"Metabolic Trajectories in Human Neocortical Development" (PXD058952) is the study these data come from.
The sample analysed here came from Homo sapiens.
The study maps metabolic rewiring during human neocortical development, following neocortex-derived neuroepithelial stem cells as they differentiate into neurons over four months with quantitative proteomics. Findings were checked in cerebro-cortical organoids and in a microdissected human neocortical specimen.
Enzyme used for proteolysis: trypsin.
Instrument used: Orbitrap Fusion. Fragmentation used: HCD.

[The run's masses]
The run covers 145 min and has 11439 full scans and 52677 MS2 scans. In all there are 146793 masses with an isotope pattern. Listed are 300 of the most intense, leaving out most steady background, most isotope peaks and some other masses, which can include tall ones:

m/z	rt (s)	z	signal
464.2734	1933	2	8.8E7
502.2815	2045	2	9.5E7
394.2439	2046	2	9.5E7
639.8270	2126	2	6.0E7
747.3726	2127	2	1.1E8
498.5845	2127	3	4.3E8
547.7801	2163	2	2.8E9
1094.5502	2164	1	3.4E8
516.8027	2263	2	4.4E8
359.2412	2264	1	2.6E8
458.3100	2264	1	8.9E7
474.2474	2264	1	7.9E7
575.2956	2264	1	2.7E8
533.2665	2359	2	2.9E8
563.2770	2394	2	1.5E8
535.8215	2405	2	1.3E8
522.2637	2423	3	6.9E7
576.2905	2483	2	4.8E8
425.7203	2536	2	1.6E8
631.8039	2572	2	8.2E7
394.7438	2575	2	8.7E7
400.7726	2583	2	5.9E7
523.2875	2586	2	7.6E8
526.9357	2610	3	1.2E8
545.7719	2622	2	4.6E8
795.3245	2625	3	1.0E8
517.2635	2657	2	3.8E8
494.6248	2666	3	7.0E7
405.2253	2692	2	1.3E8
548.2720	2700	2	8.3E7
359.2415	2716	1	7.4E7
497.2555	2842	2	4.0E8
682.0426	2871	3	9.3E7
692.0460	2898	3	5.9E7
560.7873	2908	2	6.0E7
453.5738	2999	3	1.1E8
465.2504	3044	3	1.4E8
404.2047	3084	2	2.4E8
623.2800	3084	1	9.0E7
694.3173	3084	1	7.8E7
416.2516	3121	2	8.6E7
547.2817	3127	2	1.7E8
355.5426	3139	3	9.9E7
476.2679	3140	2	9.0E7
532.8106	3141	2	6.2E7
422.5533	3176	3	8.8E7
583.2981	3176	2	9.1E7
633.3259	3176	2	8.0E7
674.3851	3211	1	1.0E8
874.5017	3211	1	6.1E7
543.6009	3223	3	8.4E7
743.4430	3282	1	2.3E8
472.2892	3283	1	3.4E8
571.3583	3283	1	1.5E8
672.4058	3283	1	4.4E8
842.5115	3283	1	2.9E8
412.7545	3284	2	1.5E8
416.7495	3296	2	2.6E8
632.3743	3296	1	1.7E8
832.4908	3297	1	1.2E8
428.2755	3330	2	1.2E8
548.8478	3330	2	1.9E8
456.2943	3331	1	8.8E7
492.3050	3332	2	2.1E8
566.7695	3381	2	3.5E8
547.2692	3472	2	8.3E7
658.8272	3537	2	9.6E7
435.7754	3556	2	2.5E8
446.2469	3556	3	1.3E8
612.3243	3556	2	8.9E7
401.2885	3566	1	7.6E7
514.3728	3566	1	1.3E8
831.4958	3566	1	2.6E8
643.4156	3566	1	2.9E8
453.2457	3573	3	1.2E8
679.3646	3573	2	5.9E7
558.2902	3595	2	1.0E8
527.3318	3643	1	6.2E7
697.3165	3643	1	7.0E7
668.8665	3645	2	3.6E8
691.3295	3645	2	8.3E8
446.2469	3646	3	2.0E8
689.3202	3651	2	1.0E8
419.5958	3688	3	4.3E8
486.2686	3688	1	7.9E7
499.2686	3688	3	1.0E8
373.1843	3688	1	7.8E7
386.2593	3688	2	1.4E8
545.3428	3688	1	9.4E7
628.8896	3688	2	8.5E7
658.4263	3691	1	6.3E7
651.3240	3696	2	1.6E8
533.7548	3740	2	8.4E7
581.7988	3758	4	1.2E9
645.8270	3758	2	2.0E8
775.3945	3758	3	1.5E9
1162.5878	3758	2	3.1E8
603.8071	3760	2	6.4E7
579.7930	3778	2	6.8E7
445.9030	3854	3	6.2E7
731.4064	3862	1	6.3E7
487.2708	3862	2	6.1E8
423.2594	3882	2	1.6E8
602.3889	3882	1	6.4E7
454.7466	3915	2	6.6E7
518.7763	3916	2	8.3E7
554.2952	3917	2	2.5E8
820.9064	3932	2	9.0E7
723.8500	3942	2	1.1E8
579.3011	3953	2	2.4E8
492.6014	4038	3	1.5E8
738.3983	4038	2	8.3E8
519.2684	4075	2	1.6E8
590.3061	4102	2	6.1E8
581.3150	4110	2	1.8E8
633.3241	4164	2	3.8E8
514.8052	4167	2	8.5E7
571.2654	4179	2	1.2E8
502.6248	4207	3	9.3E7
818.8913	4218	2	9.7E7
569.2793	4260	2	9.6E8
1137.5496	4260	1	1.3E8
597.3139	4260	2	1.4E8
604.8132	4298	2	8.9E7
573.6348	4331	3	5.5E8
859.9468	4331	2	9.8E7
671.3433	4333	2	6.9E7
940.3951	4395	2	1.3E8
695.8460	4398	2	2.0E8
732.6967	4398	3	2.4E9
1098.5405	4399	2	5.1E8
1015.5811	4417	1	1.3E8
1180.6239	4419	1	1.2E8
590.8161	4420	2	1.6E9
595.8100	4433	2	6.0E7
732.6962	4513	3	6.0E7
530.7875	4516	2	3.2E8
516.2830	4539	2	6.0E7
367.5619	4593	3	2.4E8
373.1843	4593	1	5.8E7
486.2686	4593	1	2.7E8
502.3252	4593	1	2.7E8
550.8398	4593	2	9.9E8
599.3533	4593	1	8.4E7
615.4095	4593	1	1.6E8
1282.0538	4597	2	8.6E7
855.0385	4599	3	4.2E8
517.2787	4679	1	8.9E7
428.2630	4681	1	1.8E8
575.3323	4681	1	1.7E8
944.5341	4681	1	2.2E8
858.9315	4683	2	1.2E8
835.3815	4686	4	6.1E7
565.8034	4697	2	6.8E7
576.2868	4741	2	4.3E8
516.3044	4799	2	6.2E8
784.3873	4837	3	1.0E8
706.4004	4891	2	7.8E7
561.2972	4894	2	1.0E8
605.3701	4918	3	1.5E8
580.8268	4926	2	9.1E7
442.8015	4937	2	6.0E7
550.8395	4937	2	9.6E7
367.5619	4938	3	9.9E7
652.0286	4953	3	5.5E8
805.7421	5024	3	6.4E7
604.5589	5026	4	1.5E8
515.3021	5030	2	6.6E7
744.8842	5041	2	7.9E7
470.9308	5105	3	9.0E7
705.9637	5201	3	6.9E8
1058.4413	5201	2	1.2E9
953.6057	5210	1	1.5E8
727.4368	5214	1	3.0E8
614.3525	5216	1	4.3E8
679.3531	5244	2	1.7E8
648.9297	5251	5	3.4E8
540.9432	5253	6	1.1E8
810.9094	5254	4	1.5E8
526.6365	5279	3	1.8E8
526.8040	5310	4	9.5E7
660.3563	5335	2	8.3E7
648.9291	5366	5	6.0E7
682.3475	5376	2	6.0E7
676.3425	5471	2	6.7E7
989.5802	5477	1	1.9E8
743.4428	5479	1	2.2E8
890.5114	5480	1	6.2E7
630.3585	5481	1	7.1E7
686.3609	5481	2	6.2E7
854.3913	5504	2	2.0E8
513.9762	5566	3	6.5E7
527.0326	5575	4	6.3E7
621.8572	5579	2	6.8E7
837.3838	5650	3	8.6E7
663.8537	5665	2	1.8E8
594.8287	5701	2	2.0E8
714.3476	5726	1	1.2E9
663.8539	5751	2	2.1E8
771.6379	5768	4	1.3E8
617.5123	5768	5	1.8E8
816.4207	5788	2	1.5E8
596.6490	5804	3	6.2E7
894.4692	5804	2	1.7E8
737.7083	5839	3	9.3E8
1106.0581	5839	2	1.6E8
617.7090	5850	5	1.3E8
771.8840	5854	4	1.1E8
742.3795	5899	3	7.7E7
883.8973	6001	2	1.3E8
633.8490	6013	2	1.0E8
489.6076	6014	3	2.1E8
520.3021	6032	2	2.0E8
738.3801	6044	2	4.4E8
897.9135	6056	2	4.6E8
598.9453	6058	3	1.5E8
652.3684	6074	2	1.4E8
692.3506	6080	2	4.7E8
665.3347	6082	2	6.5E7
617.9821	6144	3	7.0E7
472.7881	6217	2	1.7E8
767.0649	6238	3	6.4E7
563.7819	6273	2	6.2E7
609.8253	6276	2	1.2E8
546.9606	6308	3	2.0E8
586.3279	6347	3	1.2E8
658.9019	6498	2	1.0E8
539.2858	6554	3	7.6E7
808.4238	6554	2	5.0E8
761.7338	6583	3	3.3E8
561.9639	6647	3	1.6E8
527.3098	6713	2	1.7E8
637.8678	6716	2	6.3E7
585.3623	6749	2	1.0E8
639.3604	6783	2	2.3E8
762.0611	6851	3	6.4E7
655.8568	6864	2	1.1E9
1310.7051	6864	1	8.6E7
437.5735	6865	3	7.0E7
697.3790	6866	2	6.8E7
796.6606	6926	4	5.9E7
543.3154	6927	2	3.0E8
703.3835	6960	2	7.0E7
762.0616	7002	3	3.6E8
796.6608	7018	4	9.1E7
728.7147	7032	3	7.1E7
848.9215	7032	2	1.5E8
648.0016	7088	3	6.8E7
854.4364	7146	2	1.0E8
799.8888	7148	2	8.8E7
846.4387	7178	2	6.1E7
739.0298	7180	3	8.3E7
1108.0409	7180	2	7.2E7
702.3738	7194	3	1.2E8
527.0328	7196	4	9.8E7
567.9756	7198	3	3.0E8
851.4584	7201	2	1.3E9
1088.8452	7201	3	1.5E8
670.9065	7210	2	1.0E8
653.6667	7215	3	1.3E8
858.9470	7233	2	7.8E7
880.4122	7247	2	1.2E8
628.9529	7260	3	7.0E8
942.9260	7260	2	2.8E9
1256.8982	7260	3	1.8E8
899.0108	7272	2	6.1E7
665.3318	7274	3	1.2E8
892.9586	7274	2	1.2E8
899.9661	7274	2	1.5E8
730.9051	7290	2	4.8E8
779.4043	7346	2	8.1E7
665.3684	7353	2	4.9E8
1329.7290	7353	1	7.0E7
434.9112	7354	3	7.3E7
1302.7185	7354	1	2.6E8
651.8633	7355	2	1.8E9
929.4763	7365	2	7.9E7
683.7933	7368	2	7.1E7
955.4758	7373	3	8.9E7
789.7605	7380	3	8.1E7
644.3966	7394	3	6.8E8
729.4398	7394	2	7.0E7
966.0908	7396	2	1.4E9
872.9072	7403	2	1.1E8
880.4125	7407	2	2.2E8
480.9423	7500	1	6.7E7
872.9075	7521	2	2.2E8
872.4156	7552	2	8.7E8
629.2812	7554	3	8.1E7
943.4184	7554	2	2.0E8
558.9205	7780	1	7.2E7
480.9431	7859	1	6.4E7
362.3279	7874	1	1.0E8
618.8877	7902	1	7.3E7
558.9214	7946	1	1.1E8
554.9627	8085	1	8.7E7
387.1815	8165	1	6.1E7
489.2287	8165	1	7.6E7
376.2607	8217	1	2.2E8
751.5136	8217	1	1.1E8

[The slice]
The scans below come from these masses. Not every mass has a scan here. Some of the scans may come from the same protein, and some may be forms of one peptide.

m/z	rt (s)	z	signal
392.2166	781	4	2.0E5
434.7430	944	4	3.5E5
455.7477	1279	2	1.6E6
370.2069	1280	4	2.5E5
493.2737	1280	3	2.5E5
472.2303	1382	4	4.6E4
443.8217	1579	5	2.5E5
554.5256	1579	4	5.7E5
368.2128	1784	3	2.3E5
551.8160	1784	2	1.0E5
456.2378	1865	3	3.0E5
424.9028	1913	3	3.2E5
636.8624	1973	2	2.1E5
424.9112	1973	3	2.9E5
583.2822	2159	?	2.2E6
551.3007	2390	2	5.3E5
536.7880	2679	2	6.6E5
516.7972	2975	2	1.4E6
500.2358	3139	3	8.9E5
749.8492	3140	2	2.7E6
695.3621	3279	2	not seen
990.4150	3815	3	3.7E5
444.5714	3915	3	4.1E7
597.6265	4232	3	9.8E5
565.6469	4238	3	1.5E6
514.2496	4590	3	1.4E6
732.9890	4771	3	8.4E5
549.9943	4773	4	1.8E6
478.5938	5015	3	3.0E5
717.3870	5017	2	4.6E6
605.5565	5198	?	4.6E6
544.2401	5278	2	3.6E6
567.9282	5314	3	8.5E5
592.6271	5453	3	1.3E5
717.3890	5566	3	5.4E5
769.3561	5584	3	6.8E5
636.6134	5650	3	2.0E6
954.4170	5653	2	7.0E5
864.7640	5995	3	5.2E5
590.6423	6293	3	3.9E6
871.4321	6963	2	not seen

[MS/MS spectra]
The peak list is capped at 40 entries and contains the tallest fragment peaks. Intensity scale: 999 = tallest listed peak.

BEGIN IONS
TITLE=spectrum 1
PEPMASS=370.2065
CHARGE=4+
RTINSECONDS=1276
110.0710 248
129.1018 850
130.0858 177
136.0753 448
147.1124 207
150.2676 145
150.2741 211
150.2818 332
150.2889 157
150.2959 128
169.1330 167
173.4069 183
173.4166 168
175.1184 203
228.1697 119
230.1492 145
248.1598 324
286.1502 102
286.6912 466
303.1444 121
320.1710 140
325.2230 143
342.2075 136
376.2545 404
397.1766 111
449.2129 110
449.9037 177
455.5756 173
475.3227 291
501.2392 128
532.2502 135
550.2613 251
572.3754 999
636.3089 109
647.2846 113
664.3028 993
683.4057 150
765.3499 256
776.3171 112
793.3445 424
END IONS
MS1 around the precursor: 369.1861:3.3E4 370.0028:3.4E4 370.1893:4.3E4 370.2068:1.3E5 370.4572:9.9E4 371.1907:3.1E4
Proposed sequence: LYRETNEPVKTK
How sure: confident
Matched peaks: y1 = 147.1124; y2 = 248.1598; y3 = 376.2545; y4 = 475.3227; y5 = 572.3754; y5²⁺ = 286.6912; y11³⁺ = 455.5756; y1-H2O = 129.1018; y1-NH3 = 130.0858; y2-H2O = 230.1492; y6-H2O = 683.4057; y6-H2O²⁺ = 342.2075; internal-PVK = 325.2230; internal-YRE = 449.2129; internal-RETN = 501.2392; internal-YRET = 550.2613; immonium Y = 136.0753

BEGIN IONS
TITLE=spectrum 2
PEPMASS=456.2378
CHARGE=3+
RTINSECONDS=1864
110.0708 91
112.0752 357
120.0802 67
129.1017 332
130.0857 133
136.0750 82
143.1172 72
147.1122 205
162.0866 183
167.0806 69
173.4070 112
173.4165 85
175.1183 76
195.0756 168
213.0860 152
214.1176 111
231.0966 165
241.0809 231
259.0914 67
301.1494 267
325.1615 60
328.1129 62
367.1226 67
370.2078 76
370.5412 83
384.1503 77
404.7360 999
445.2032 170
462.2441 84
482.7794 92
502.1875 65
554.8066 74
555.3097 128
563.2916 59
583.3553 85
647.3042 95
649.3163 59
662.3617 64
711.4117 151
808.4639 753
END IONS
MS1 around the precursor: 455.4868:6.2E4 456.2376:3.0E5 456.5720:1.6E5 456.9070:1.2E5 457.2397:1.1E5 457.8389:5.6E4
Proposed sequence: EESGK(+27.99)PGAHVTVK
How sure: probable
Matched peaks: y1 = 147.1122; y5 = 583.3553; y7 = 711.4117; y8 = 808.4639; y8²⁺ = 404.7360; y9²⁺ = 482.7794; y11²⁺ = 554.8066; y11³⁺ = 370.2078; b2 = 259.0914; y1-H2O = 129.1017; y1-NH3 = 130.0857; b2-H2O = 241.0809; b3-H2O = 328.1129; a2 = 231.0966; internal-GK(+27.99) = 214.1176; internal-SGK(+27.99) = 301.1494; internal-PGAHV = 462.2441; internal-PGAHVT = 563.2916; immonium H = 110.0708; y11³⁺ M+1 = 370.5412

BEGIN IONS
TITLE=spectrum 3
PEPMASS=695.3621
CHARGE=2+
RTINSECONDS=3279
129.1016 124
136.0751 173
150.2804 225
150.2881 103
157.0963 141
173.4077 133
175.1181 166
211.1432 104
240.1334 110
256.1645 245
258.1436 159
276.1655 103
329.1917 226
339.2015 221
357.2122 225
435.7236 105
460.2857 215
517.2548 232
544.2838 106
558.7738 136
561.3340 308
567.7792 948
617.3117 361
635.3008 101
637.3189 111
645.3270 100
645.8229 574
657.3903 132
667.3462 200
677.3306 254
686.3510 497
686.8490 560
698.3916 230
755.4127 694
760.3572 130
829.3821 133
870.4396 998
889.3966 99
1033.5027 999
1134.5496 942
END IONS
Proposed sequence: VKESAAHDYTLR
How sure: likely
Matched peaks: y1 = 175.1181; y9 = 1033.5027; y9²⁺ = 517.2548; y11²⁺ = 645.8229; b3 = 357.2122; b2-NH3 = 211.1432; b3-H2O = 339.2015; parent-H2O²⁺ = 686.3510; parent-NH3²⁺ = 686.8490; immonium Y = 136.0751

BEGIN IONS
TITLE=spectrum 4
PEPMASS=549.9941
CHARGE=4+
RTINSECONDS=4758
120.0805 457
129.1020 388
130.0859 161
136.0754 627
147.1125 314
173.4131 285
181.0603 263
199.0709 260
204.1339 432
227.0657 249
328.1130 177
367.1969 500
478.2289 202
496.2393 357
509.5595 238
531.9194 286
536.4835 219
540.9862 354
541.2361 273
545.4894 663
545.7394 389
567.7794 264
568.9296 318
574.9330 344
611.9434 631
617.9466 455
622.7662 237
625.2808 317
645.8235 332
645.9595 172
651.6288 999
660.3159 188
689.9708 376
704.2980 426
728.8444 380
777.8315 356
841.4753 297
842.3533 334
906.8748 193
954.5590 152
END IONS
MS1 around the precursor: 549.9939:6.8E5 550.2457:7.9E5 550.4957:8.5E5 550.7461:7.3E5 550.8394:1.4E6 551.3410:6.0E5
Proposed sequence: EDTEEHHLRDYFEEYGK
How sure: confident
Matched peaks: y1 = 147.1125; y2 = 204.1339; y3 = 367.1969; y4 = 496.2393; y5 = 625.2808; y10²⁺ = 660.3159; y11²⁺ = 728.8444; y12³⁺ = 531.9194; y13³⁺ = 574.9330; y14³⁺ = 617.9466; y15³⁺ = 651.6288; y16³⁺ = 689.9708; y1-H2O = 129.1020; y1-NH3 = 130.0859; y4-H2O = 478.2289; b2-H2O = 227.0657; b3-H2O = 328.1130; b10-H2O²⁺ = 622.7662; b11-H2O²⁺ = 704.2980; b12-H2O²⁺ = 777.8315; b13-H2O²⁺ = 842.3533; b14-H2O²⁺ = 906.8748; parent-H2O⁴⁺ = 545.4894; parent-NH3⁴⁺ = 545.7394; immonium F = 120.0805; immonium Y = 136.0754

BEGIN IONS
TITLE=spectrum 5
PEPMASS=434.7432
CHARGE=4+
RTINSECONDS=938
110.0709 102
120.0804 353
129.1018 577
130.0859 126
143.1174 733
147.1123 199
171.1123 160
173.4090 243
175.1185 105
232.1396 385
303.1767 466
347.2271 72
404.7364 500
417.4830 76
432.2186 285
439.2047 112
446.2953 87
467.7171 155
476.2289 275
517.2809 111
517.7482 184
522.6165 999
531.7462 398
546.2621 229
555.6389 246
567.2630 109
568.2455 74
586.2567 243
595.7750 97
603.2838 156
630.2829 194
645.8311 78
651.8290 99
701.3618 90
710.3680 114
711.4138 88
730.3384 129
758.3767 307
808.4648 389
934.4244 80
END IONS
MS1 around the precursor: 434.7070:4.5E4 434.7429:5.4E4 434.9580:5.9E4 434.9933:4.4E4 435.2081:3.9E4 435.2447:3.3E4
Compared with scan 2, this peptide measures about 369.25 Da heavier. Recurring here: scan 2's y1, y7, y8 and y8²⁺.
Proposed sequence: AVAREESGKPGAHVTVK
How sure: probable
Matched peaks: y1 = 147.1123; y3 = 347.2271; y4 = 446.2953; y7 = 711.4138; y8 = 808.4648; y8²⁺ = 404.7364; y15³⁺ = 522.6165; y16³⁺ = 555.6389; b2 = 171.1123; b13²⁺ = 645.8311; y1-H2O = 129.1018; y1-NH3 = 130.0859; a2 = 143.1174; immonium H = 110.0709
Apparently also in the isolation window: FGQGAHHAAGQAGNEAGR, 4+, precursor 434.71. Ions: y1 = 175.1185; y2 = 232.1396; y3 = 303.1767; y4 = 432.2186; y5 = 546.2621; y6 = 603.2838; b10 = 934.4244

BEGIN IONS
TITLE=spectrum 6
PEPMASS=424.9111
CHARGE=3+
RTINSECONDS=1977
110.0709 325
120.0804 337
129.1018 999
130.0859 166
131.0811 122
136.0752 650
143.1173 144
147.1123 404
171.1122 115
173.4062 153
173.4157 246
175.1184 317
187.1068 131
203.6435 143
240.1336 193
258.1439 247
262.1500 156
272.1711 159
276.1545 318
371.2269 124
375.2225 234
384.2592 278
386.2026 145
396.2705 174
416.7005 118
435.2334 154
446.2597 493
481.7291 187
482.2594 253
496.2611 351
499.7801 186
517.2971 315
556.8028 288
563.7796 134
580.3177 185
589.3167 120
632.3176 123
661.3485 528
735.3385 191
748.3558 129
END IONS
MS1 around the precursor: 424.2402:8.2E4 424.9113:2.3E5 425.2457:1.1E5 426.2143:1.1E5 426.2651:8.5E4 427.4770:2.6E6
Proposed sequence: LKELQGSAAVEK
How sure: confident
Matched peaks: y1 = 147.1123; y2 = 276.1545; y3 = 375.2225; y4 = 446.2597; y5 = 517.2971; y7 = 661.3485; y11²⁺ = 580.3177; b3 = 371.2269; y1-H2O = 129.1018; y1-NH3 = 130.0859; y2-H2O = 258.1439; y8-H2O²⁺ = 386.2026

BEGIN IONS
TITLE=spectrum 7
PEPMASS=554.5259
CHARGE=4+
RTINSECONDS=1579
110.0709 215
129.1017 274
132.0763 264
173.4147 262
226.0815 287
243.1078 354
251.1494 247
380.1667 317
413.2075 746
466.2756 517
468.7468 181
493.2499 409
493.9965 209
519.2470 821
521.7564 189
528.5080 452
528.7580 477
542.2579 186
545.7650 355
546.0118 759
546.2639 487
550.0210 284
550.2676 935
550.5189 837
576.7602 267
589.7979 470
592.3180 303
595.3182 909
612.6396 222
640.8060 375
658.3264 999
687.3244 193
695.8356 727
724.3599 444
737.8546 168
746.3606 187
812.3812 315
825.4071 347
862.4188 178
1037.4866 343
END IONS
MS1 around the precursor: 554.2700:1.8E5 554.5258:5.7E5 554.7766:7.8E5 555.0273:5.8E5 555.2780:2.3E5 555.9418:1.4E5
Proposed sequence: NQHLVSQQKDPDTEEYRK
How sure: confident
Matched peaks: y3 = 466.2756; y4 = 595.3182; y5 = 724.3599; y6 = 825.4071; y6²⁺ = 413.2075; y8 = 1037.4866; y8²⁺ = 519.2470; y9²⁺ = 576.7602; y10²⁺ = 640.8060; y13²⁺ = 812.3812; y15³⁺ = 612.6396; y16³⁺ = 658.3264; y16⁴⁺ = 493.9965; b2 = 243.1078; b3 = 380.1667; b4 = 493.2499; b5 = 592.3180; b10²⁺ = 589.7979; b12²⁺ = 695.8356; b13²⁺ = 746.3606; y1-H2O = 129.1017; b2-NH3 = 226.0815; b12-NH3²⁺ = 687.3244; parent-H2O⁴⁺ = 550.0210; parent-NH3⁴⁺ = 550.2676; internal-HL = 251.1494; immonium H = 110.0709; parent-NH3⁴⁺ M+1 = 550.5189

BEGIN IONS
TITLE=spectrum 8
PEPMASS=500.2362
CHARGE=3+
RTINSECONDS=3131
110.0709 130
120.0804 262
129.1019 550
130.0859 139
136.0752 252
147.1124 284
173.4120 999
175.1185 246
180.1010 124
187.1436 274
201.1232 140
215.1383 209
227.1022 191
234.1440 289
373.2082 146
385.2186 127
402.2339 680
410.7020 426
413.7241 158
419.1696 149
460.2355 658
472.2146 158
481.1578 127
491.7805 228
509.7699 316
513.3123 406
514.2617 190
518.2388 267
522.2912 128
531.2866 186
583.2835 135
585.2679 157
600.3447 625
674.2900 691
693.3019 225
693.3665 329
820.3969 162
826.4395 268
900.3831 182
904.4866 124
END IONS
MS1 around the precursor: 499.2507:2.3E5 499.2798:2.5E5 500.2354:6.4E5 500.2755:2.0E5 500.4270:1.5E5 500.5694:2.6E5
Proposed sequence: LTDC(+47.98)VVM(+15.99)RDPASK
How sure: probable
Matched peaks: y1 = 147.1124; y2 = 234.1440; y4 = 402.2339; y7 = 820.3969; y7²⁺ = 410.7020; y8²⁺ = 460.2355; y9²⁺ = 509.7699; y10²⁺ = 585.2679; y12²⁺ = 693.3019; b2 = 215.1383; b4 = 481.1578; y1-H2O = 129.1019; y1-NH3 = 130.0859; a2 = 187.1436; internal-M(+15.99)RD = 419.1696; internal-VM(+15.99)RD = 518.2388

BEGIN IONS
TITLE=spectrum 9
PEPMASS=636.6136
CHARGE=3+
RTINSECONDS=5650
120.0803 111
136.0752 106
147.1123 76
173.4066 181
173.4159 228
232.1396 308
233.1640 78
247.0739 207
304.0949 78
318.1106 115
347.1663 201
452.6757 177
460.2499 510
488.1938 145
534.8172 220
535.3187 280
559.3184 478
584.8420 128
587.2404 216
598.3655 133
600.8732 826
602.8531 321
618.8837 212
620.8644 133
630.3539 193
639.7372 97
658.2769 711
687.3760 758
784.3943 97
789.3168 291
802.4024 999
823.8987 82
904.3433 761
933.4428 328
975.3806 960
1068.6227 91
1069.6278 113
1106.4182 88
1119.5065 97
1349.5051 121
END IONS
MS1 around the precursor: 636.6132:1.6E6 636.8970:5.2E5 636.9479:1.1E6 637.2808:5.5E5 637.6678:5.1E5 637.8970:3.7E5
Proposed sequence: RDAEDAMDAMDGAVLDGR
How sure: confident
Matched peaks: y2 = 232.1396; y3 = 347.1663; y4 = 460.2499; y5 = 559.3184; y6 = 630.3539; y7 = 687.3760; y8 = 802.4024; y9 = 933.4428; y11 = 1119.5065; b5 = 587.2404; b6 = 658.2769; b7 = 789.3168; b8 = 904.3433; b8²⁺ = 452.6757; b9 = 975.3806; b9²⁺ = 488.1938; b10 = 1106.4182; b12²⁺ = 639.7372; b13 = 1349.5051; y8-H2O = 784.3943; internal-MD = 247.0739; internal-MDG = 304.0949; internal-DAM = 318.1106

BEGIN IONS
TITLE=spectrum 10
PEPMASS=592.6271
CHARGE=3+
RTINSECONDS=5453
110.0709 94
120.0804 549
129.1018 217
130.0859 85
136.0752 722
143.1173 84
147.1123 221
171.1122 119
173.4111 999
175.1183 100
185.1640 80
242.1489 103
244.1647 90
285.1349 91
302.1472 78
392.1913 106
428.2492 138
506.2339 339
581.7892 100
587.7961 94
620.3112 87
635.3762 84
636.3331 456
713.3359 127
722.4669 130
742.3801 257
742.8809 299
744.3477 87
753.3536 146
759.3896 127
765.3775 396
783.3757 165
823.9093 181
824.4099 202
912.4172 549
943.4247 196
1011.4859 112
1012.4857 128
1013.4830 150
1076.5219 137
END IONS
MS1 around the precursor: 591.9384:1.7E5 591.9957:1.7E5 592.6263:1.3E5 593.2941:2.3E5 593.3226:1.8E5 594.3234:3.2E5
Proposed sequence: (+42.01)-SYGRPPPDVEGMTSLK
How sure: confident
Matched peaks: y1 = 147.1123; y6 = 636.3331; y7 = 765.3775; y10 = 1076.5219; y14²⁺ = 742.3801; y15²⁺ = 823.9093; b4 = 506.2339; b5²⁺ = 302.1472; b8 = 912.4172; b9 = 1011.4859; y1-H2O = 129.1018; y1-NH3 = 130.0859; immonium Y = 136.0752; y14²⁺ M+1 = 742.8809; y15²⁺ M+1 = 824.4099; b9 M+1 = 1012.4857; b9 M+2 = 1013.4830

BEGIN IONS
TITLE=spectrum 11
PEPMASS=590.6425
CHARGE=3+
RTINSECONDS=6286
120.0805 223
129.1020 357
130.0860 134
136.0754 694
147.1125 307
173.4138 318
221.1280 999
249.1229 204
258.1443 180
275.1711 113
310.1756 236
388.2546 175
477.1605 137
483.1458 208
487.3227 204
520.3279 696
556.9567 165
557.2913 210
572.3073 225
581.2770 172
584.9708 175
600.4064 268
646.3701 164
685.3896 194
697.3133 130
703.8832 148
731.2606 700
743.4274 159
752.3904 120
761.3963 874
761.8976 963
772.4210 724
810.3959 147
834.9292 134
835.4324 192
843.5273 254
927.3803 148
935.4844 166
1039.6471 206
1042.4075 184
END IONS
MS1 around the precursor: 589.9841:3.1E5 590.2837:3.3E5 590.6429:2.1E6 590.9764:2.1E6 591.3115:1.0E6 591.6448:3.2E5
Proposed sequence: TFDDHDPVDKIVLQK
How sure: confident
Matched peaks: y1 = 147.1125; y2 = 275.1711; y3 = 388.2546; y4 = 487.3227; y5 = 600.4064; y7 = 843.5273; y9 = 1039.6471; y9²⁺ = 520.3279; y11²⁺ = 646.3701; y12²⁺ = 703.8832; y13²⁺ = 761.3963; y14²⁺ = 834.9292; y14³⁺ = 556.9567; b2 = 249.1229; b6 = 731.2606; b8 = 927.3803; b9 = 1042.4075; y1-H2O = 129.1020; y1-NH3 = 130.0860; y2-NH3 = 258.1443; y13-H2O²⁺ = 752.3904; a2 = 221.1280; internal-DDHD = 483.1458; immonium F = 120.0805; y14³⁺ M+1 = 557.2913; y13²⁺ M+1 = 761.8976; y14²⁺ M+1 = 835.4324

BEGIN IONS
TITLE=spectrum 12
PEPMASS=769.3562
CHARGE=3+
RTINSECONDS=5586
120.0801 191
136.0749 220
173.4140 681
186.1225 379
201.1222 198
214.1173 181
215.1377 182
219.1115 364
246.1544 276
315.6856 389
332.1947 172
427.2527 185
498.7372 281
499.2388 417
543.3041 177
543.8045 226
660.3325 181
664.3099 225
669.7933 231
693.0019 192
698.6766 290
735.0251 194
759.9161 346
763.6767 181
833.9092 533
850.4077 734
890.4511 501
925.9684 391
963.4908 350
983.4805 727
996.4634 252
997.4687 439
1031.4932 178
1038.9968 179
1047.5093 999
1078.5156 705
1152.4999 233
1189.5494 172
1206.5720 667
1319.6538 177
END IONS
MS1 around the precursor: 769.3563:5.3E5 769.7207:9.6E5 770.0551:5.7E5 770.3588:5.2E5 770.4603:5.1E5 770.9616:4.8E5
Proposed sequence: RDAEDAMDAMDGAVLDGRELR
How sure: possible
Matched peaks: y5²⁺ = 315.6856; y10²⁺ = 543.3041; parent-NH3³⁺ = 763.6767; y10²⁺ M+1 = 543.8045

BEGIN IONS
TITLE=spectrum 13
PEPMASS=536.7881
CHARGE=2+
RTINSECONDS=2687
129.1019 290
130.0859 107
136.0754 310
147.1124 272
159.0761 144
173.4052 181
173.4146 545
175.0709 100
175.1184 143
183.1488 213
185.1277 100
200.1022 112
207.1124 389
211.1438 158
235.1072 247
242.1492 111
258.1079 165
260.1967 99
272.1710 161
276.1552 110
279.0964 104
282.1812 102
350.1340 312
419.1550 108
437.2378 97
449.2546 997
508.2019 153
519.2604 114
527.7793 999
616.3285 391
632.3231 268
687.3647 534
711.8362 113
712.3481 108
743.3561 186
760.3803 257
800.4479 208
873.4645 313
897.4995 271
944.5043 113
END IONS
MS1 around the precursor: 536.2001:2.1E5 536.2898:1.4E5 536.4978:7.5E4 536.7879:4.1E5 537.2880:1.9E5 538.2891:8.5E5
Proposed sequence: QALQNELEK
How sure: confident
Matched peaks: y1 = 147.1124; y2 = 276.1552; y5 = 632.3231; y6 = 760.3803; y7 = 873.4645; y7²⁺ = 437.2378; y8 = 944.5043; b2 = 200.1022; y1-H2O = 129.1019; y1-NH3 = 130.0859; y6-NH3 = 743.3561; parent-H2O²⁺ = 527.7793
Apparently also in the isolation window: SSPLAPVSGEK, 2+, precursor 536.29. Ions: b2 = 175.0709; y6 = 616.3285; y7 = 687.3647; y8 = 800.4479; y9 = 897.4995

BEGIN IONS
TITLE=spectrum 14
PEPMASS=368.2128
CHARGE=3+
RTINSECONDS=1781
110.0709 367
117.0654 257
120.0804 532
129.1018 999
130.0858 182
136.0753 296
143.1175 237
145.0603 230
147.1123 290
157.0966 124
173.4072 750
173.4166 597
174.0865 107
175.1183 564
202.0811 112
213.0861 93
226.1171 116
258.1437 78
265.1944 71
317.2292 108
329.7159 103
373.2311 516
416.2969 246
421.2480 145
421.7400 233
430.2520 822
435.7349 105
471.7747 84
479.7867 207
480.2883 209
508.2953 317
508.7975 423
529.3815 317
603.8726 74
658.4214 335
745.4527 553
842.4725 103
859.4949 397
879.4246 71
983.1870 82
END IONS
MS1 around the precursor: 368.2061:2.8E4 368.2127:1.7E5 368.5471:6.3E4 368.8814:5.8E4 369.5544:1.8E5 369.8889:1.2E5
Proposed sequence: SGVNSELVK(+14.02)R
How sure: probable
Matched peaks: y1 = 175.1183; y2 = 317.2292; y3 = 416.2969; y4 = 529.3815; y4²⁺ = 265.1944; y5 = 658.4214; y5²⁺ = 329.7159; y6 = 745.4527; y6²⁺ = 373.2311; y7 = 859.4949; y7²⁺ = 430.2520; y8²⁺ = 479.7867; y9²⁺ = 508.2953; b2 = 145.0603; y7-NH3 = 842.4725; y7-H2O²⁺ = 421.2480; y7-NH3²⁺ = 421.7400; b3-H2O = 226.1171; a2 = 117.0654; internal-GV-CO = 129.1018; internal-GV = 157.0966; internal-NS-CO = 174.0865; internal-NS = 202.0811; y8²⁺ M+1 = 480.2883

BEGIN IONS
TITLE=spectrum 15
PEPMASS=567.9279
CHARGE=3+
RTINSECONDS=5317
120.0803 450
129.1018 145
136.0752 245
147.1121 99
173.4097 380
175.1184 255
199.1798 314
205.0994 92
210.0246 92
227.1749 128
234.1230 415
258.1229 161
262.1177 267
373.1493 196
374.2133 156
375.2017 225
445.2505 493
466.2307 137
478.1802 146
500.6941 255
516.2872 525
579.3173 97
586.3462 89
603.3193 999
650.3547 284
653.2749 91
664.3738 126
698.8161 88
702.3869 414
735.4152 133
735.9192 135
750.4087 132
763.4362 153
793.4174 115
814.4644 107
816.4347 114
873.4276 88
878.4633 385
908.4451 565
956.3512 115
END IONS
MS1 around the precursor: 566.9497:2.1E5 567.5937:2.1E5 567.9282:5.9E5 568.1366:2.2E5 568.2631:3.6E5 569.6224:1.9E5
Proposed sequence: no reliable match

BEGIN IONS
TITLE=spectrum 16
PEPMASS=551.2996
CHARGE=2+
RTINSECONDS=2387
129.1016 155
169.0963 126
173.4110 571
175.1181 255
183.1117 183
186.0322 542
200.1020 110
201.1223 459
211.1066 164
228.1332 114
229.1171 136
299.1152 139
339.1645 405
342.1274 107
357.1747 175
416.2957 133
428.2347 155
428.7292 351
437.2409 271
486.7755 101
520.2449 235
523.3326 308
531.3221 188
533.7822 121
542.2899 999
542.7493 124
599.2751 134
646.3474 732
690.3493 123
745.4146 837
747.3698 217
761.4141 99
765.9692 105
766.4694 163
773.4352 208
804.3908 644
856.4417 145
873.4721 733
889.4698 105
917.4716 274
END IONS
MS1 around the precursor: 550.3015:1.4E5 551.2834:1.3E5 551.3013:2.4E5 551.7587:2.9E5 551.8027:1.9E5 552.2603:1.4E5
Proposed sequence: EVQVDDIKR
How sure: confident
Matched peaks: y1 = 175.1181; y3 = 416.2957; y4 = 531.3221; y5 = 646.3474; y6 = 745.4146; y7 = 873.4721; y7²⁺ = 437.2409; y8²⁺ = 486.7755; b2 = 229.1171; b3 = 357.1747; y7-NH3 = 856.4417; y7-H2O²⁺ = 428.2347; y7-NH3²⁺ = 428.7292; b2-H2O = 211.1066; b3-H2O = 339.1645; a2 = 201.1223; parent-H2O²⁺ = 542.2899; internal-VQ = 228.1332

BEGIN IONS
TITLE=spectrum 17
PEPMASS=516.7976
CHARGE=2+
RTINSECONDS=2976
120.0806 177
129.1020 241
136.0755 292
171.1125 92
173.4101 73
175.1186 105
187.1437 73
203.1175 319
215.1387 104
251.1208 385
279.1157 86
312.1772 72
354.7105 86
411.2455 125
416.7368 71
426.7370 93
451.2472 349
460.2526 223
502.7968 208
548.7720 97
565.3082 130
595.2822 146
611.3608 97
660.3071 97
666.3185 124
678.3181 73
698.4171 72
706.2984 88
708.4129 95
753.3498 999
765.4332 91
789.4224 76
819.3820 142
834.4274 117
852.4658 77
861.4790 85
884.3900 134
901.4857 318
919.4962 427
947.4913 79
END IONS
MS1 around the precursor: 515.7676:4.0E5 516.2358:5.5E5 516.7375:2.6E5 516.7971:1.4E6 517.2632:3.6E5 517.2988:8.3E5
Proposed sequence: not identified

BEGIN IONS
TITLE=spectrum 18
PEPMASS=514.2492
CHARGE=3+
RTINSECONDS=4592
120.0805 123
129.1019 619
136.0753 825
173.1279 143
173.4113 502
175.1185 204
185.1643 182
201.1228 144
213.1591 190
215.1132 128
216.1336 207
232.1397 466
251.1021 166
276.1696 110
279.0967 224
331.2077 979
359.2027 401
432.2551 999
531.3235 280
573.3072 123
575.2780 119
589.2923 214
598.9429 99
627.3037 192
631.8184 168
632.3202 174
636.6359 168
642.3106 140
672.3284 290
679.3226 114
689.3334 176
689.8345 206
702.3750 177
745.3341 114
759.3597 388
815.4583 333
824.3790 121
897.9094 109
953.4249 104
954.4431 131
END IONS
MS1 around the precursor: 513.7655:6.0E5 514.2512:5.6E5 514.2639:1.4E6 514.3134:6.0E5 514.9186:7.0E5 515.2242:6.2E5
Proposed sequence: YDLDFKSPTDPSR
How sure: confident
Matched peaks: y1 = 175.1185; y3 = 359.2027; y5 = 575.2780; y6 = 672.3284; y7 = 759.3597; y11²⁺ = 631.8184; y12²⁺ = 689.3334; b2 = 279.0967; a2 = 251.1021; immonium F = 120.0805; immonium Y = 136.0753; y11²⁺ M+1 = 632.3202; y12²⁺ M+1 = 689.8345

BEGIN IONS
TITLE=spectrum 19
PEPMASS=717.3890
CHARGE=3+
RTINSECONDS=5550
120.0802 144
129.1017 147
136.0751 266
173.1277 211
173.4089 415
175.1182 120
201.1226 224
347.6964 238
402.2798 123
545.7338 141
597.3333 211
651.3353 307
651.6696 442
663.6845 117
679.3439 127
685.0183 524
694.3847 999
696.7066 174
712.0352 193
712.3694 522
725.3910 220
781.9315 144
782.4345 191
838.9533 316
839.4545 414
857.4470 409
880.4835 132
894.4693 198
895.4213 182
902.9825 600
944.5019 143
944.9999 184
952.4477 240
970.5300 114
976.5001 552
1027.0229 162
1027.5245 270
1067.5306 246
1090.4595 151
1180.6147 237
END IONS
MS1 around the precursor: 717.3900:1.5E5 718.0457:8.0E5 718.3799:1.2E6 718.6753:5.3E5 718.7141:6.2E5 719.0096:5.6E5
Proposed sequence: ITMQNLNDRLASYLDKVR
How sure: possible
Also possible: LTMQNLNDRLASYLDKVR, possible; EDSAPSKPVVGIIYPPPEVR, unlikely
Matched peaks, taking the likeliest candidate: y1 = 175.1182; y3 = 402.2798; y7 = 880.4835; y12²⁺ = 725.3910; y13²⁺ = 781.9315; y14²⁺ = 838.9533; y15²⁺ = 902.9825; b12²⁺ = 679.3439; y15-NH3²⁺ = 894.4693; immonium Y = 136.0751; y13²⁺ M+1 = 782.4345; y14²⁺ M+1 = 839.4545

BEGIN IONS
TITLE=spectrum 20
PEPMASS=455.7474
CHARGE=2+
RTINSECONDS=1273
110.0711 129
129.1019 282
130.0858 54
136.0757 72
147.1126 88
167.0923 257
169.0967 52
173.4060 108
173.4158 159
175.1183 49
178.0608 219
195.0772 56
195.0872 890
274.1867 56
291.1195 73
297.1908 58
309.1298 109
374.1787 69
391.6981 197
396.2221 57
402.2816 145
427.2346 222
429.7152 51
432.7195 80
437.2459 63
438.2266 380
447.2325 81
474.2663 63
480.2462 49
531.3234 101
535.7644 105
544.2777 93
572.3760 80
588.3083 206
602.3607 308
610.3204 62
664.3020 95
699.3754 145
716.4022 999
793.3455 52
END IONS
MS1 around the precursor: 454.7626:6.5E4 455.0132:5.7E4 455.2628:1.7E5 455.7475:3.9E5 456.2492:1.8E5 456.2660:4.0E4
Proposed sequence: GHNAEVRK
How sure: confident
Matched peaks: y1 = 147.1126; y3 = 402.2816; y4 = 531.3234; y5 = 602.3607; y6 = 716.4022; y7²⁺ = 427.2346; b2 = 195.0872; b3 = 309.1298; y1-H2O = 129.1019; y1-NH3 = 130.0858; y6-NH3 = 699.3754; b3-H2O = 291.1195; b7-NH3²⁺ = 374.1787; a2 = 167.0923; parent-NH3²⁺ = 447.2325; immonium H = 110.0711

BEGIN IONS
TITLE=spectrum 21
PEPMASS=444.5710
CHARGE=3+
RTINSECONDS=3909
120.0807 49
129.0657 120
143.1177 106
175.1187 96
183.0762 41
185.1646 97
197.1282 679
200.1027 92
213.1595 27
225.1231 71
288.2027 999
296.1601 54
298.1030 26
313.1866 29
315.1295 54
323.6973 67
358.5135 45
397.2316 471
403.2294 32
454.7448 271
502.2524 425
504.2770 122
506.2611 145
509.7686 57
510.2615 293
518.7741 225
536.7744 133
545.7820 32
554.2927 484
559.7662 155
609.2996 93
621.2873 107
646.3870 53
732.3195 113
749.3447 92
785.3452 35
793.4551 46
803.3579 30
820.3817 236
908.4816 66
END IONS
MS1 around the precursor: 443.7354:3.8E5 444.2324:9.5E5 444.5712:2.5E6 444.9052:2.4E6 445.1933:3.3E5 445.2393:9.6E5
Proposed sequence: QALQNELEKMK
How sure: possible
Matched peaks: y8²⁺ = 510.2615; b2 = 200.1027; b3 = 313.1866; b2-NH3 = 183.0762; b3-NH3 = 296.1601; b9-H2O²⁺ = 518.7741

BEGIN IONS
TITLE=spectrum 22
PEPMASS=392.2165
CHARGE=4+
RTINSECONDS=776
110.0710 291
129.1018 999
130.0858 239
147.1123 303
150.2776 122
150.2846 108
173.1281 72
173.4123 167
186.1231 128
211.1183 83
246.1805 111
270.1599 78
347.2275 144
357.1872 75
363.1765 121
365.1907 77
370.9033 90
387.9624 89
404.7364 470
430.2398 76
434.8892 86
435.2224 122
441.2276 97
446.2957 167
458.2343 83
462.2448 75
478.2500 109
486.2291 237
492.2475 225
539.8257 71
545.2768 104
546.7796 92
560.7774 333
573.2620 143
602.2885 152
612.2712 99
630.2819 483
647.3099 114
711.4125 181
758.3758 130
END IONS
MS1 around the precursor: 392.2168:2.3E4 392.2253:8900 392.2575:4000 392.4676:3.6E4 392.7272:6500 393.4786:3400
Relative to scan 5, this peptide measures about 170.11 Da lighter. Recurring here: that scan's y1, y3, y4, y7 and y8²⁺. Shifted by that mass, divided by the ion's charge: scan 5's b13²⁺ to 560.7774 (b11²⁺ here).
Proposed sequence: AREESGKPGAHVTVK
How sure: confident
Matched peaks: y1 = 147.1123; y2 = 246.1805; y3 = 347.2275; y4 = 446.2957; y7 = 711.4125; y8²⁺ = 404.7364; y8³⁺ = 270.1599; b3 = 357.1872; b4 = 486.2291; b5 = 573.2620; b6 = 630.2819; b7 = 758.3758; b10²⁺ = 492.2475; b11²⁺ = 560.7774; y1-H2O = 129.1018; y1-NH3 = 130.0858; b2-NH3 = 211.1183; b6-H2O = 612.2712; a4 = 458.2343; a6 = 602.2885; internal-GK = 186.1231; internal-PGAH = 363.1765; internal-GAHV = 365.1907; internal-PGAHV = 462.2448; immonium H = 110.0710

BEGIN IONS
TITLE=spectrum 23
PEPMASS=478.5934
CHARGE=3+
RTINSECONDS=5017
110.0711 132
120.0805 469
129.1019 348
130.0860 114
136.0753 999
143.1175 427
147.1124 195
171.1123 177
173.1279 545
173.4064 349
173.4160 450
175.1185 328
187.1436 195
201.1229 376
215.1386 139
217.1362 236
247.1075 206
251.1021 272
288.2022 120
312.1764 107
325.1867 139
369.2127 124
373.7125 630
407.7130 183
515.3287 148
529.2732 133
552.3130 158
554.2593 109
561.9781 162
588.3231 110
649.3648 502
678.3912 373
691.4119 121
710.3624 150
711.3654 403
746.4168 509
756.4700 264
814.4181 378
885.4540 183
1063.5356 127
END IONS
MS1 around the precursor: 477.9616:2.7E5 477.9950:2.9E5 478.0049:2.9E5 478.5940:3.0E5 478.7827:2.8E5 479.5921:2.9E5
Proposed sequence: AVSISTEPPTYLR
How sure: confident
Matched peaks: y1 = 175.1185; y2 = 288.2022; y4 = 552.3130; y5 = 649.3648; y5²⁺ = 325.1867; y6 = 746.4168; y6²⁺ = 373.7125; y9 = 1063.5356; b2 = 171.1123; a2 = 143.1175; immonium Y = 136.0753

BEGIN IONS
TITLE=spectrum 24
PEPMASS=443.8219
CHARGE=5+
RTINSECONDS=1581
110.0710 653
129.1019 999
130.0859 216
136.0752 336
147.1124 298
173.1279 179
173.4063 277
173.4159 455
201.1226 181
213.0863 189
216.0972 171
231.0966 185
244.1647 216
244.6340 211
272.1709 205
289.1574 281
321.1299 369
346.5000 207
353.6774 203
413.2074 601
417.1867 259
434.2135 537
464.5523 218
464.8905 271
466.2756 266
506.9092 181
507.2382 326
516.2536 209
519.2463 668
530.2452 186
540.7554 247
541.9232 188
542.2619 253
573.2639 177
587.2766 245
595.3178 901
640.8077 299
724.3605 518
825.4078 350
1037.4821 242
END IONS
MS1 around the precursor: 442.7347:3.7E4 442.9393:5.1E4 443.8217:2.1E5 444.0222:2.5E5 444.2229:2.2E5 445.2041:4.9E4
The same neutral mass as scan 7, in a different charge state and at about the same time. The peaks in common include scan 7's y3, y4, y5, y6, y6²⁺, y8, y8²⁺ and y10²⁺.
Proposed sequence: NQHLVSQQKDPDTEEYRK
How sure: probable
Matched peaks: y1 = 147.1124; y3 = 466.2756; y4 = 595.3178; y5 = 724.3605; y6 = 825.4078; y6²⁺ = 413.2074; y8 = 1037.4821; y8²⁺ = 519.2463; y8³⁺ = 346.5000; y10²⁺ = 640.8077; y13³⁺ = 541.9232; y1-H2O = 129.1019; y1-NH3 = 130.0859; y4-H2O²⁺ = 289.1574; y5-H2O²⁺ = 353.6774; internal-DP = 213.0863; internal-SQ = 216.0972; internal-TE = 231.0966; immonium H = 110.0710; immonium Y = 136.0752; y13³⁺ M+1 = 542.2619

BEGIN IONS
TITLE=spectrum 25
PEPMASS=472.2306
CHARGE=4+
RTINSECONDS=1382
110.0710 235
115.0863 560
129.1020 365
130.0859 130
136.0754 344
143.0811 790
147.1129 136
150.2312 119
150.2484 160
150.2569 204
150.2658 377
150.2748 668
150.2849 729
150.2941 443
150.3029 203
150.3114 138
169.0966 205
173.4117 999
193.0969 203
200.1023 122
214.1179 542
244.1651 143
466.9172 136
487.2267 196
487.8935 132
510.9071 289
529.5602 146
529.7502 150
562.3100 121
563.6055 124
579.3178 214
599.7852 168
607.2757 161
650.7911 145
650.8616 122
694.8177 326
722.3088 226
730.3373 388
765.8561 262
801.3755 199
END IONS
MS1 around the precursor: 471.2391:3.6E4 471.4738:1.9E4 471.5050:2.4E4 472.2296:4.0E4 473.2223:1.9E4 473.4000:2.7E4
Proposed sequence: AAAAAAAAQMHAKN(+0.98)GGGSSSR
How sure: probable
Matched peaks: y7 = 607.2757; y8 = 722.3088; y11²⁺ = 529.7502; y14²⁺ = 694.8177; y15²⁺ = 730.3373; y15³⁺ = 487.2267; y16²⁺ = 765.8561; y16³⁺ = 510.9071; y17²⁺ = 801.3755; b2 = 143.0811; b3 = 214.1179; y13-NH3²⁺ = 650.7911; a2 = 115.0863; immonium H = 110.0710

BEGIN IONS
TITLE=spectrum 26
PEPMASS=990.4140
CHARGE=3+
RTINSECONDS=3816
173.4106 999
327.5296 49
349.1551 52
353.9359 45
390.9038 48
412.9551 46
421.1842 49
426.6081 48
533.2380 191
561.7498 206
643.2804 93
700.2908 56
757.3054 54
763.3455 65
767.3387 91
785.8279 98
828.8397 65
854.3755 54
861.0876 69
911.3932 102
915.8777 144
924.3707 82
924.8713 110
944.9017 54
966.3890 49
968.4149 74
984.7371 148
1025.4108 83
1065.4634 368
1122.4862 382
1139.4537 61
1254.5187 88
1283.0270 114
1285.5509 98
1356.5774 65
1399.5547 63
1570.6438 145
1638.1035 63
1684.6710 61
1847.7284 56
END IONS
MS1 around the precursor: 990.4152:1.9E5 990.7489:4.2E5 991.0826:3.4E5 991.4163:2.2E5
Proposed sequence: SGNFGGSRN(+0.98)M(+15.99)GGPYGGGNYGPGGSGGSGGYGGR
How sure: possible
Also possible: SGN(+0.98)FGGSRNM(+15.99)GGPYGGGNYGPGGSGGSGGYGGR, unlikely
Too few site-determining ions to place the modification firmly.
Matched peaks, taking the likeliest candidate: y9 = 767.3387; y10 = 854.3755; y11 = 911.3932; y12 = 968.4149; y13 = 1065.4634; y13²⁺ = 533.2380; y14 = 1122.4862; y14²⁺ = 561.7498; y15 = 1285.5509; y15²⁺ = 643.2804; y21²⁺ = 915.8777; b8 = 763.3455; b10 = 1025.4108; b12 = 1139.4537; b14 = 1399.5547; b14²⁺ = 700.2908; b16²⁺ = 757.3054; b17 = 1570.6438; b17²⁺ = 785.8279; b18 = 1684.6710; b19 = 1847.7284; b19²⁺ = 924.3707; parent-NH3³⁺ = 984.7371; b19²⁺ M+1 = 924.8713

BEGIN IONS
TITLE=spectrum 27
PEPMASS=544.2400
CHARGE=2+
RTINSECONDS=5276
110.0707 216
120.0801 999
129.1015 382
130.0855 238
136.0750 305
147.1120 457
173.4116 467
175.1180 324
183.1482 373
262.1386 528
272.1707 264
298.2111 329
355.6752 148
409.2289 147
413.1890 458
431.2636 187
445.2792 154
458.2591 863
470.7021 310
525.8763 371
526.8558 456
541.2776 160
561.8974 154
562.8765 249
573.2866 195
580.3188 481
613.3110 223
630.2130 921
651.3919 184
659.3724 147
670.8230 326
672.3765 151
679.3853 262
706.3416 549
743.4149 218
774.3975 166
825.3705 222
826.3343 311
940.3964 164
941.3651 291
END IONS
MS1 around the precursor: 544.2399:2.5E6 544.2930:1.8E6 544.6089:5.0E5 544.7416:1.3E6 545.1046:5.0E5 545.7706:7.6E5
Proposed sequence: FDDHDPVDK
How sure: confident
Matched peaks: y1 = 147.1120; y2 = 262.1386; y4 = 458.2591; y5 = 573.2866; y6²⁺ = 355.6752; y7 = 825.3705; y7²⁺ = 413.1890; y8 = 940.3964; y8²⁺ = 470.7021; b5 = 630.2130; b7 = 826.3343; b8 = 941.3651; y1-H2O = 129.1015; y1-NH3 = 130.0855; immonium H = 110.0707; immonium F = 120.0801

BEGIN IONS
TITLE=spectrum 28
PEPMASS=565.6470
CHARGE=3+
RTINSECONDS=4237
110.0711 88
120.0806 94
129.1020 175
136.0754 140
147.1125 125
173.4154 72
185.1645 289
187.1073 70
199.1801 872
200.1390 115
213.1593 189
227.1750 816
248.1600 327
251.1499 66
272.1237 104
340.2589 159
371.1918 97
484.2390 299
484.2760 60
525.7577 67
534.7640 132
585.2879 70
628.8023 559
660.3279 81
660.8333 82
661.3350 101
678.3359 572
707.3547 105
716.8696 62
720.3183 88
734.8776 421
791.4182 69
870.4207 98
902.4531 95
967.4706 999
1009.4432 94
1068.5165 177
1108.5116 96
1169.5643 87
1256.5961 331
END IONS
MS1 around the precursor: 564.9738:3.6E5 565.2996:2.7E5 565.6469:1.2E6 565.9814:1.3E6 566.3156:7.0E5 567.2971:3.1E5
Proposed sequence: LLIVSTTPYSEKDTK
How sure: confident
Matched peaks: y1 = 147.1125; y2 = 248.1600; y6 = 707.3547; y7 = 870.4207; y8 = 967.4706; y8²⁺ = 484.2390; y9 = 1068.5165; y9²⁺ = 534.7640; y10 = 1169.5643; y10²⁺ = 585.2879; y11 = 1256.5961; y11²⁺ = 628.8023; y12²⁺ = 678.3359; y13²⁺ = 734.8776; y14²⁺ = 791.4182; b2 = 227.1750; b3 = 340.2589; y1-H2O = 129.1020; y9-H2O²⁺ = 525.7577; a2 = 199.1801; internal-IV-CO = 185.1645; internal-VS = 187.1073; internal-IV = 213.1593; internal-PYSEKD = 720.3183; immonium Y = 136.0754

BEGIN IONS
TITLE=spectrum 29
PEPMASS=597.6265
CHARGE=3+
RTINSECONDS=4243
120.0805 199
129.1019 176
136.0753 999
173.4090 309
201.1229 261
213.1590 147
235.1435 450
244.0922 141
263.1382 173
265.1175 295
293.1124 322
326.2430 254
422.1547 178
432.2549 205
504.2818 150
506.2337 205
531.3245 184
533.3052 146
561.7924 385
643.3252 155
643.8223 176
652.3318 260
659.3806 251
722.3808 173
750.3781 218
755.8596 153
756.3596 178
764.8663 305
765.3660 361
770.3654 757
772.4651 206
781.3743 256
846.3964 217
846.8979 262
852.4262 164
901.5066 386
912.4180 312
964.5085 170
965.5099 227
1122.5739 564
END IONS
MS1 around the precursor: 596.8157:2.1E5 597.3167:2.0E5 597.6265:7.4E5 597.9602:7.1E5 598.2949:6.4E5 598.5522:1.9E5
Proposed sequence: VYENYPTYDLTERK
How sure: probable
Matched peaks: y3 = 432.2549; y4 = 533.3052; y9 = 1122.5739; y9²⁺ = 561.7924; y10²⁺ = 643.3252; y12²⁺ = 764.8663; y13²⁺ = 846.3964; b2 = 263.1382; y1-H2O = 129.1019; y12-H2O²⁺ = 755.8596; y12-NH3²⁺ = 756.3596; a2 = 235.1435; immonium Y = 136.0753; y10²⁺ M+1 = 643.8223; y12²⁺ M+1 = 765.3660; y13²⁺ M+1 = 846.8979
Apparently also in the isolation window: YEELQVTVGR, 2+, precursor 597.31. Ions: b2 = 293.1124; b3 = 422.1547; y5 = 531.3245; y6 = 659.3806; y7 = 772.4651; y8 = 901.5066

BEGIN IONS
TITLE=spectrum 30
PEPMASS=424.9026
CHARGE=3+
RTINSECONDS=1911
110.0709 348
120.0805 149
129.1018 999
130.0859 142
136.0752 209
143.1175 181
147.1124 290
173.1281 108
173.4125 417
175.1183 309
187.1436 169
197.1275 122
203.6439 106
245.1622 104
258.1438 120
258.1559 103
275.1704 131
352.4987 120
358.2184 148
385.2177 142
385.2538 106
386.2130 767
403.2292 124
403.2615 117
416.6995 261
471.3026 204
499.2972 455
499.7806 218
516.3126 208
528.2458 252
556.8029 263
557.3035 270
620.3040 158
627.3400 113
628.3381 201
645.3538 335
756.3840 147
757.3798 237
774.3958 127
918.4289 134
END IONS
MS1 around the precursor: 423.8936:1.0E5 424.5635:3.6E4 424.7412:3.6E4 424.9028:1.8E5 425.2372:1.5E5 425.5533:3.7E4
Proposed sequence: RTQLEEIQQK
How sure: confident
Matched peaks: y1 = 147.1124; y2 = 275.1704; y3 = 403.2292; y4 = 516.3126; y5 = 645.3538; y6 = 774.3958; b2 = 258.1559; b3 = 386.2130; b4 = 499.2972; b5 = 628.3381; b6 = 757.3798; y1-H2O = 129.1018; y1-NH3 = 130.0859; y2-NH3 = 258.1438; y3-H2O = 385.2177; y5-H2O = 627.3400; y6-H2O = 756.3840; a3 = 358.2184; a4 = 471.3026

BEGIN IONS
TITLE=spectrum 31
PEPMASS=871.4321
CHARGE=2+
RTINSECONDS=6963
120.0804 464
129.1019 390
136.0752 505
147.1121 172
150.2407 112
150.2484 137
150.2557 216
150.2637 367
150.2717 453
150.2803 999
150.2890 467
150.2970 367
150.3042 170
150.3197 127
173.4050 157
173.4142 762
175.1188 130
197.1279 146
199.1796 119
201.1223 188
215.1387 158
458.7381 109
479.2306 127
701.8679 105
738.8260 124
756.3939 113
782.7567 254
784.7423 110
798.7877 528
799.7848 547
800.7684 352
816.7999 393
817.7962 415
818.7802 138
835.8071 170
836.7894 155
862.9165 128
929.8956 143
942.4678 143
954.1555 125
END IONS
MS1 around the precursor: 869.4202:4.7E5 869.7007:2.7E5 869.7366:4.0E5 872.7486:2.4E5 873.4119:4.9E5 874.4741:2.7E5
Proposed sequence: unidentified

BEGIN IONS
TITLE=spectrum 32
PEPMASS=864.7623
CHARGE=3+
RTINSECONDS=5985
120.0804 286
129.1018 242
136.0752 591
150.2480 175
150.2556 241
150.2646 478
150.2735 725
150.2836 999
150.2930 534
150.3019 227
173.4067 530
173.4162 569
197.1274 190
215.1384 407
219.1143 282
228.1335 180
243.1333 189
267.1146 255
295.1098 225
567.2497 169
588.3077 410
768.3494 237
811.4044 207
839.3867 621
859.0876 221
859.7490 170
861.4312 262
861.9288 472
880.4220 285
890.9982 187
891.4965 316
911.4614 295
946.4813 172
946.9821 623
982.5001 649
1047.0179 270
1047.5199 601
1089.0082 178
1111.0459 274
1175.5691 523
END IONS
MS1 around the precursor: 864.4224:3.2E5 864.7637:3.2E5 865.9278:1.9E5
Proposed sequence: EIEQEAAVELSQ(+0.98)LRDPQHDLDR
How sure: likely
Matched peaks: y7 = 880.4220; y14²⁺ = 861.9288; y15²⁺ = 911.4614; y16²⁺ = 946.9821; y17²⁺ = 982.5001; y18²⁺ = 1047.0179; y19²⁺ = 1111.0459; y20²⁺ = 1175.5691; b2 = 243.1333; a2 = 215.1384; parent-NH3³⁺ = 859.0876; y18²⁺ M+1 = 1047.5199

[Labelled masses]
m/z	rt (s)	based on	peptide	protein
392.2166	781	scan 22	AREESGKPGAHVTVK	HNRNPA2B1
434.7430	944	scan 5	AVAREESGKPGAHVTVK	HNRNPA2B1
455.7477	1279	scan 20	GHNAEVRK	HNRNPA2B1
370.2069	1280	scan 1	LYRETNEPVKTK	XRCC6
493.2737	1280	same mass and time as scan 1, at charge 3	LYRETNEPVKTK	XRCC6
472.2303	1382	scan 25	AAAAAAAAQMHAKN(+0.98)GGGSSSR	MTCL3
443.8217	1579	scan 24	NQHLVSQQKDPDTEEYRK	TPR
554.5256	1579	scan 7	NQHLVSQQKDPDTEEYRK	TPR
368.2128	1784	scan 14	SGVNSELVK(+14.02)R	DEK
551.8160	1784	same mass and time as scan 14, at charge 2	SGVNSELVK(+14.02)R	DEK
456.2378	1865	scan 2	EESGK(+27.99)PGAHVTVK	HNRNPA2B1
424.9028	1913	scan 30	RTQLEEIQQK	SESTD1
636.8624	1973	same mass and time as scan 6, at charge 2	LKELQGSAAVEK	ABHD6
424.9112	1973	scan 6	LKELQGSAAVEK	ABHD6
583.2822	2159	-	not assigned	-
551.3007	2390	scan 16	EVQVDDIKR	RUVBL2
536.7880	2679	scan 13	QALQNELEK	MTCL3
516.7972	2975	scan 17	not assigned	-
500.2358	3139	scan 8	LTDC(+47.98)VVM(+15.99)RDPASK	HNRNPA2B1
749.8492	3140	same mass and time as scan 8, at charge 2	LTDC(+47.98)VVM(+15.99)RDPASK	HNRNPA2B1
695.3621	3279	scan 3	VKESAAHDYTLR (uncertain)	PTPN11, if the peptide is right
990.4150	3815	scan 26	SGNFGGSRN(+0.98)M(+15.99)GGPYGGGNYGPGGSGGSGGYGGR (site uncertain)	HNRNPA2B1
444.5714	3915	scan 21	QALQNELEKMK (uncertain)	MTCL3, if the peptide is right
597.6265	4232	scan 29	VYENYPTYDLTERK	DEK
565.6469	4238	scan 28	LLIVSTTPYSEKDTK	RUVBL2
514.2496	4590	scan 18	YDLDFKSPTDPSR	ENO2
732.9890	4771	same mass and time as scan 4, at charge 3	EDTEEHHLRDYFEEYGK	HNRNPA2B1
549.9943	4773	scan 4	EDTEEHHLRDYFEEYGK	HNRNPA2B1
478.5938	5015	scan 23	AVSISTEPPTYLR	SMARCB1
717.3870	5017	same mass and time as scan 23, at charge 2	AVSISTEPPTYLR	SMARCB1
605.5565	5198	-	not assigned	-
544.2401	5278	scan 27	FDDHDPVDK	HNRNPA2B1
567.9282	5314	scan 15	not assigned	-
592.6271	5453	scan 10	(+42.01)-SYGRPPPDVEGMTSLK	SRSF2
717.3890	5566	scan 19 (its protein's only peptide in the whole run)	ITMQNLNDRLASYLDKVR (I or L uncertain)	KRT15 (or a close relative), a contaminant (rests on one peptide)
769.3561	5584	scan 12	RDAEDAMDAMDGAVLDGRELR (uncertain)	SRSF2, if the peptide is right
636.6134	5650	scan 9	RDAEDAMDAMDGAVLDGR	SRSF2
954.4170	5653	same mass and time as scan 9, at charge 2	RDAEDAMDAMDGAVLDGR	SRSF2
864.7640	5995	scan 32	EIEQEAAVELSQ(+0.98)LRDPQHDLDR (uncertain)	UQCRFS1, if the peptide is right
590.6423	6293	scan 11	TFDDHDPVDKIVLQK	HNRNPA2B1
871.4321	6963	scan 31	not assigned	-

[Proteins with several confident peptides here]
- Scans 2, 4, 5, 8, 11, 20, 22, 26 and 27: 9 peptides of Heterogeneous nuclear ribonucleoproteins A2/B1 (HNRNPA2B1, P22626). These scans cover residues 47-59, 96-112, 121-137, 159-173, 179-186 and 318-350 of its 353 residues.
- Scans 9 and 10: 2 peptides of Serine/arginine-rich splicing factor 2 (SRSF2, Q01130). These scans cover residues 2-17 and 66-83 of its 221 residues. Scan 12 may belong here too.
- Scans 13 and 25: 2 peptides of Microtubule cross-linking factor 3 (MTCL3, Q5TF21). These scans cover residues 269-289 and 484-492 of its 947 residues. Scan 21 may belong here too.
- Scans 14 and 29: 2 peptides of Protein DEK (DEK, P35659). These scans cover residues 169-178 and 350-363 of its 375 residues.
- Scans 16 and 28: 2 peptides of RuvB-like 2 (RUVBL2, Q9Y230). These scans cover residues 354-368 and 420-428 of its 463 residues.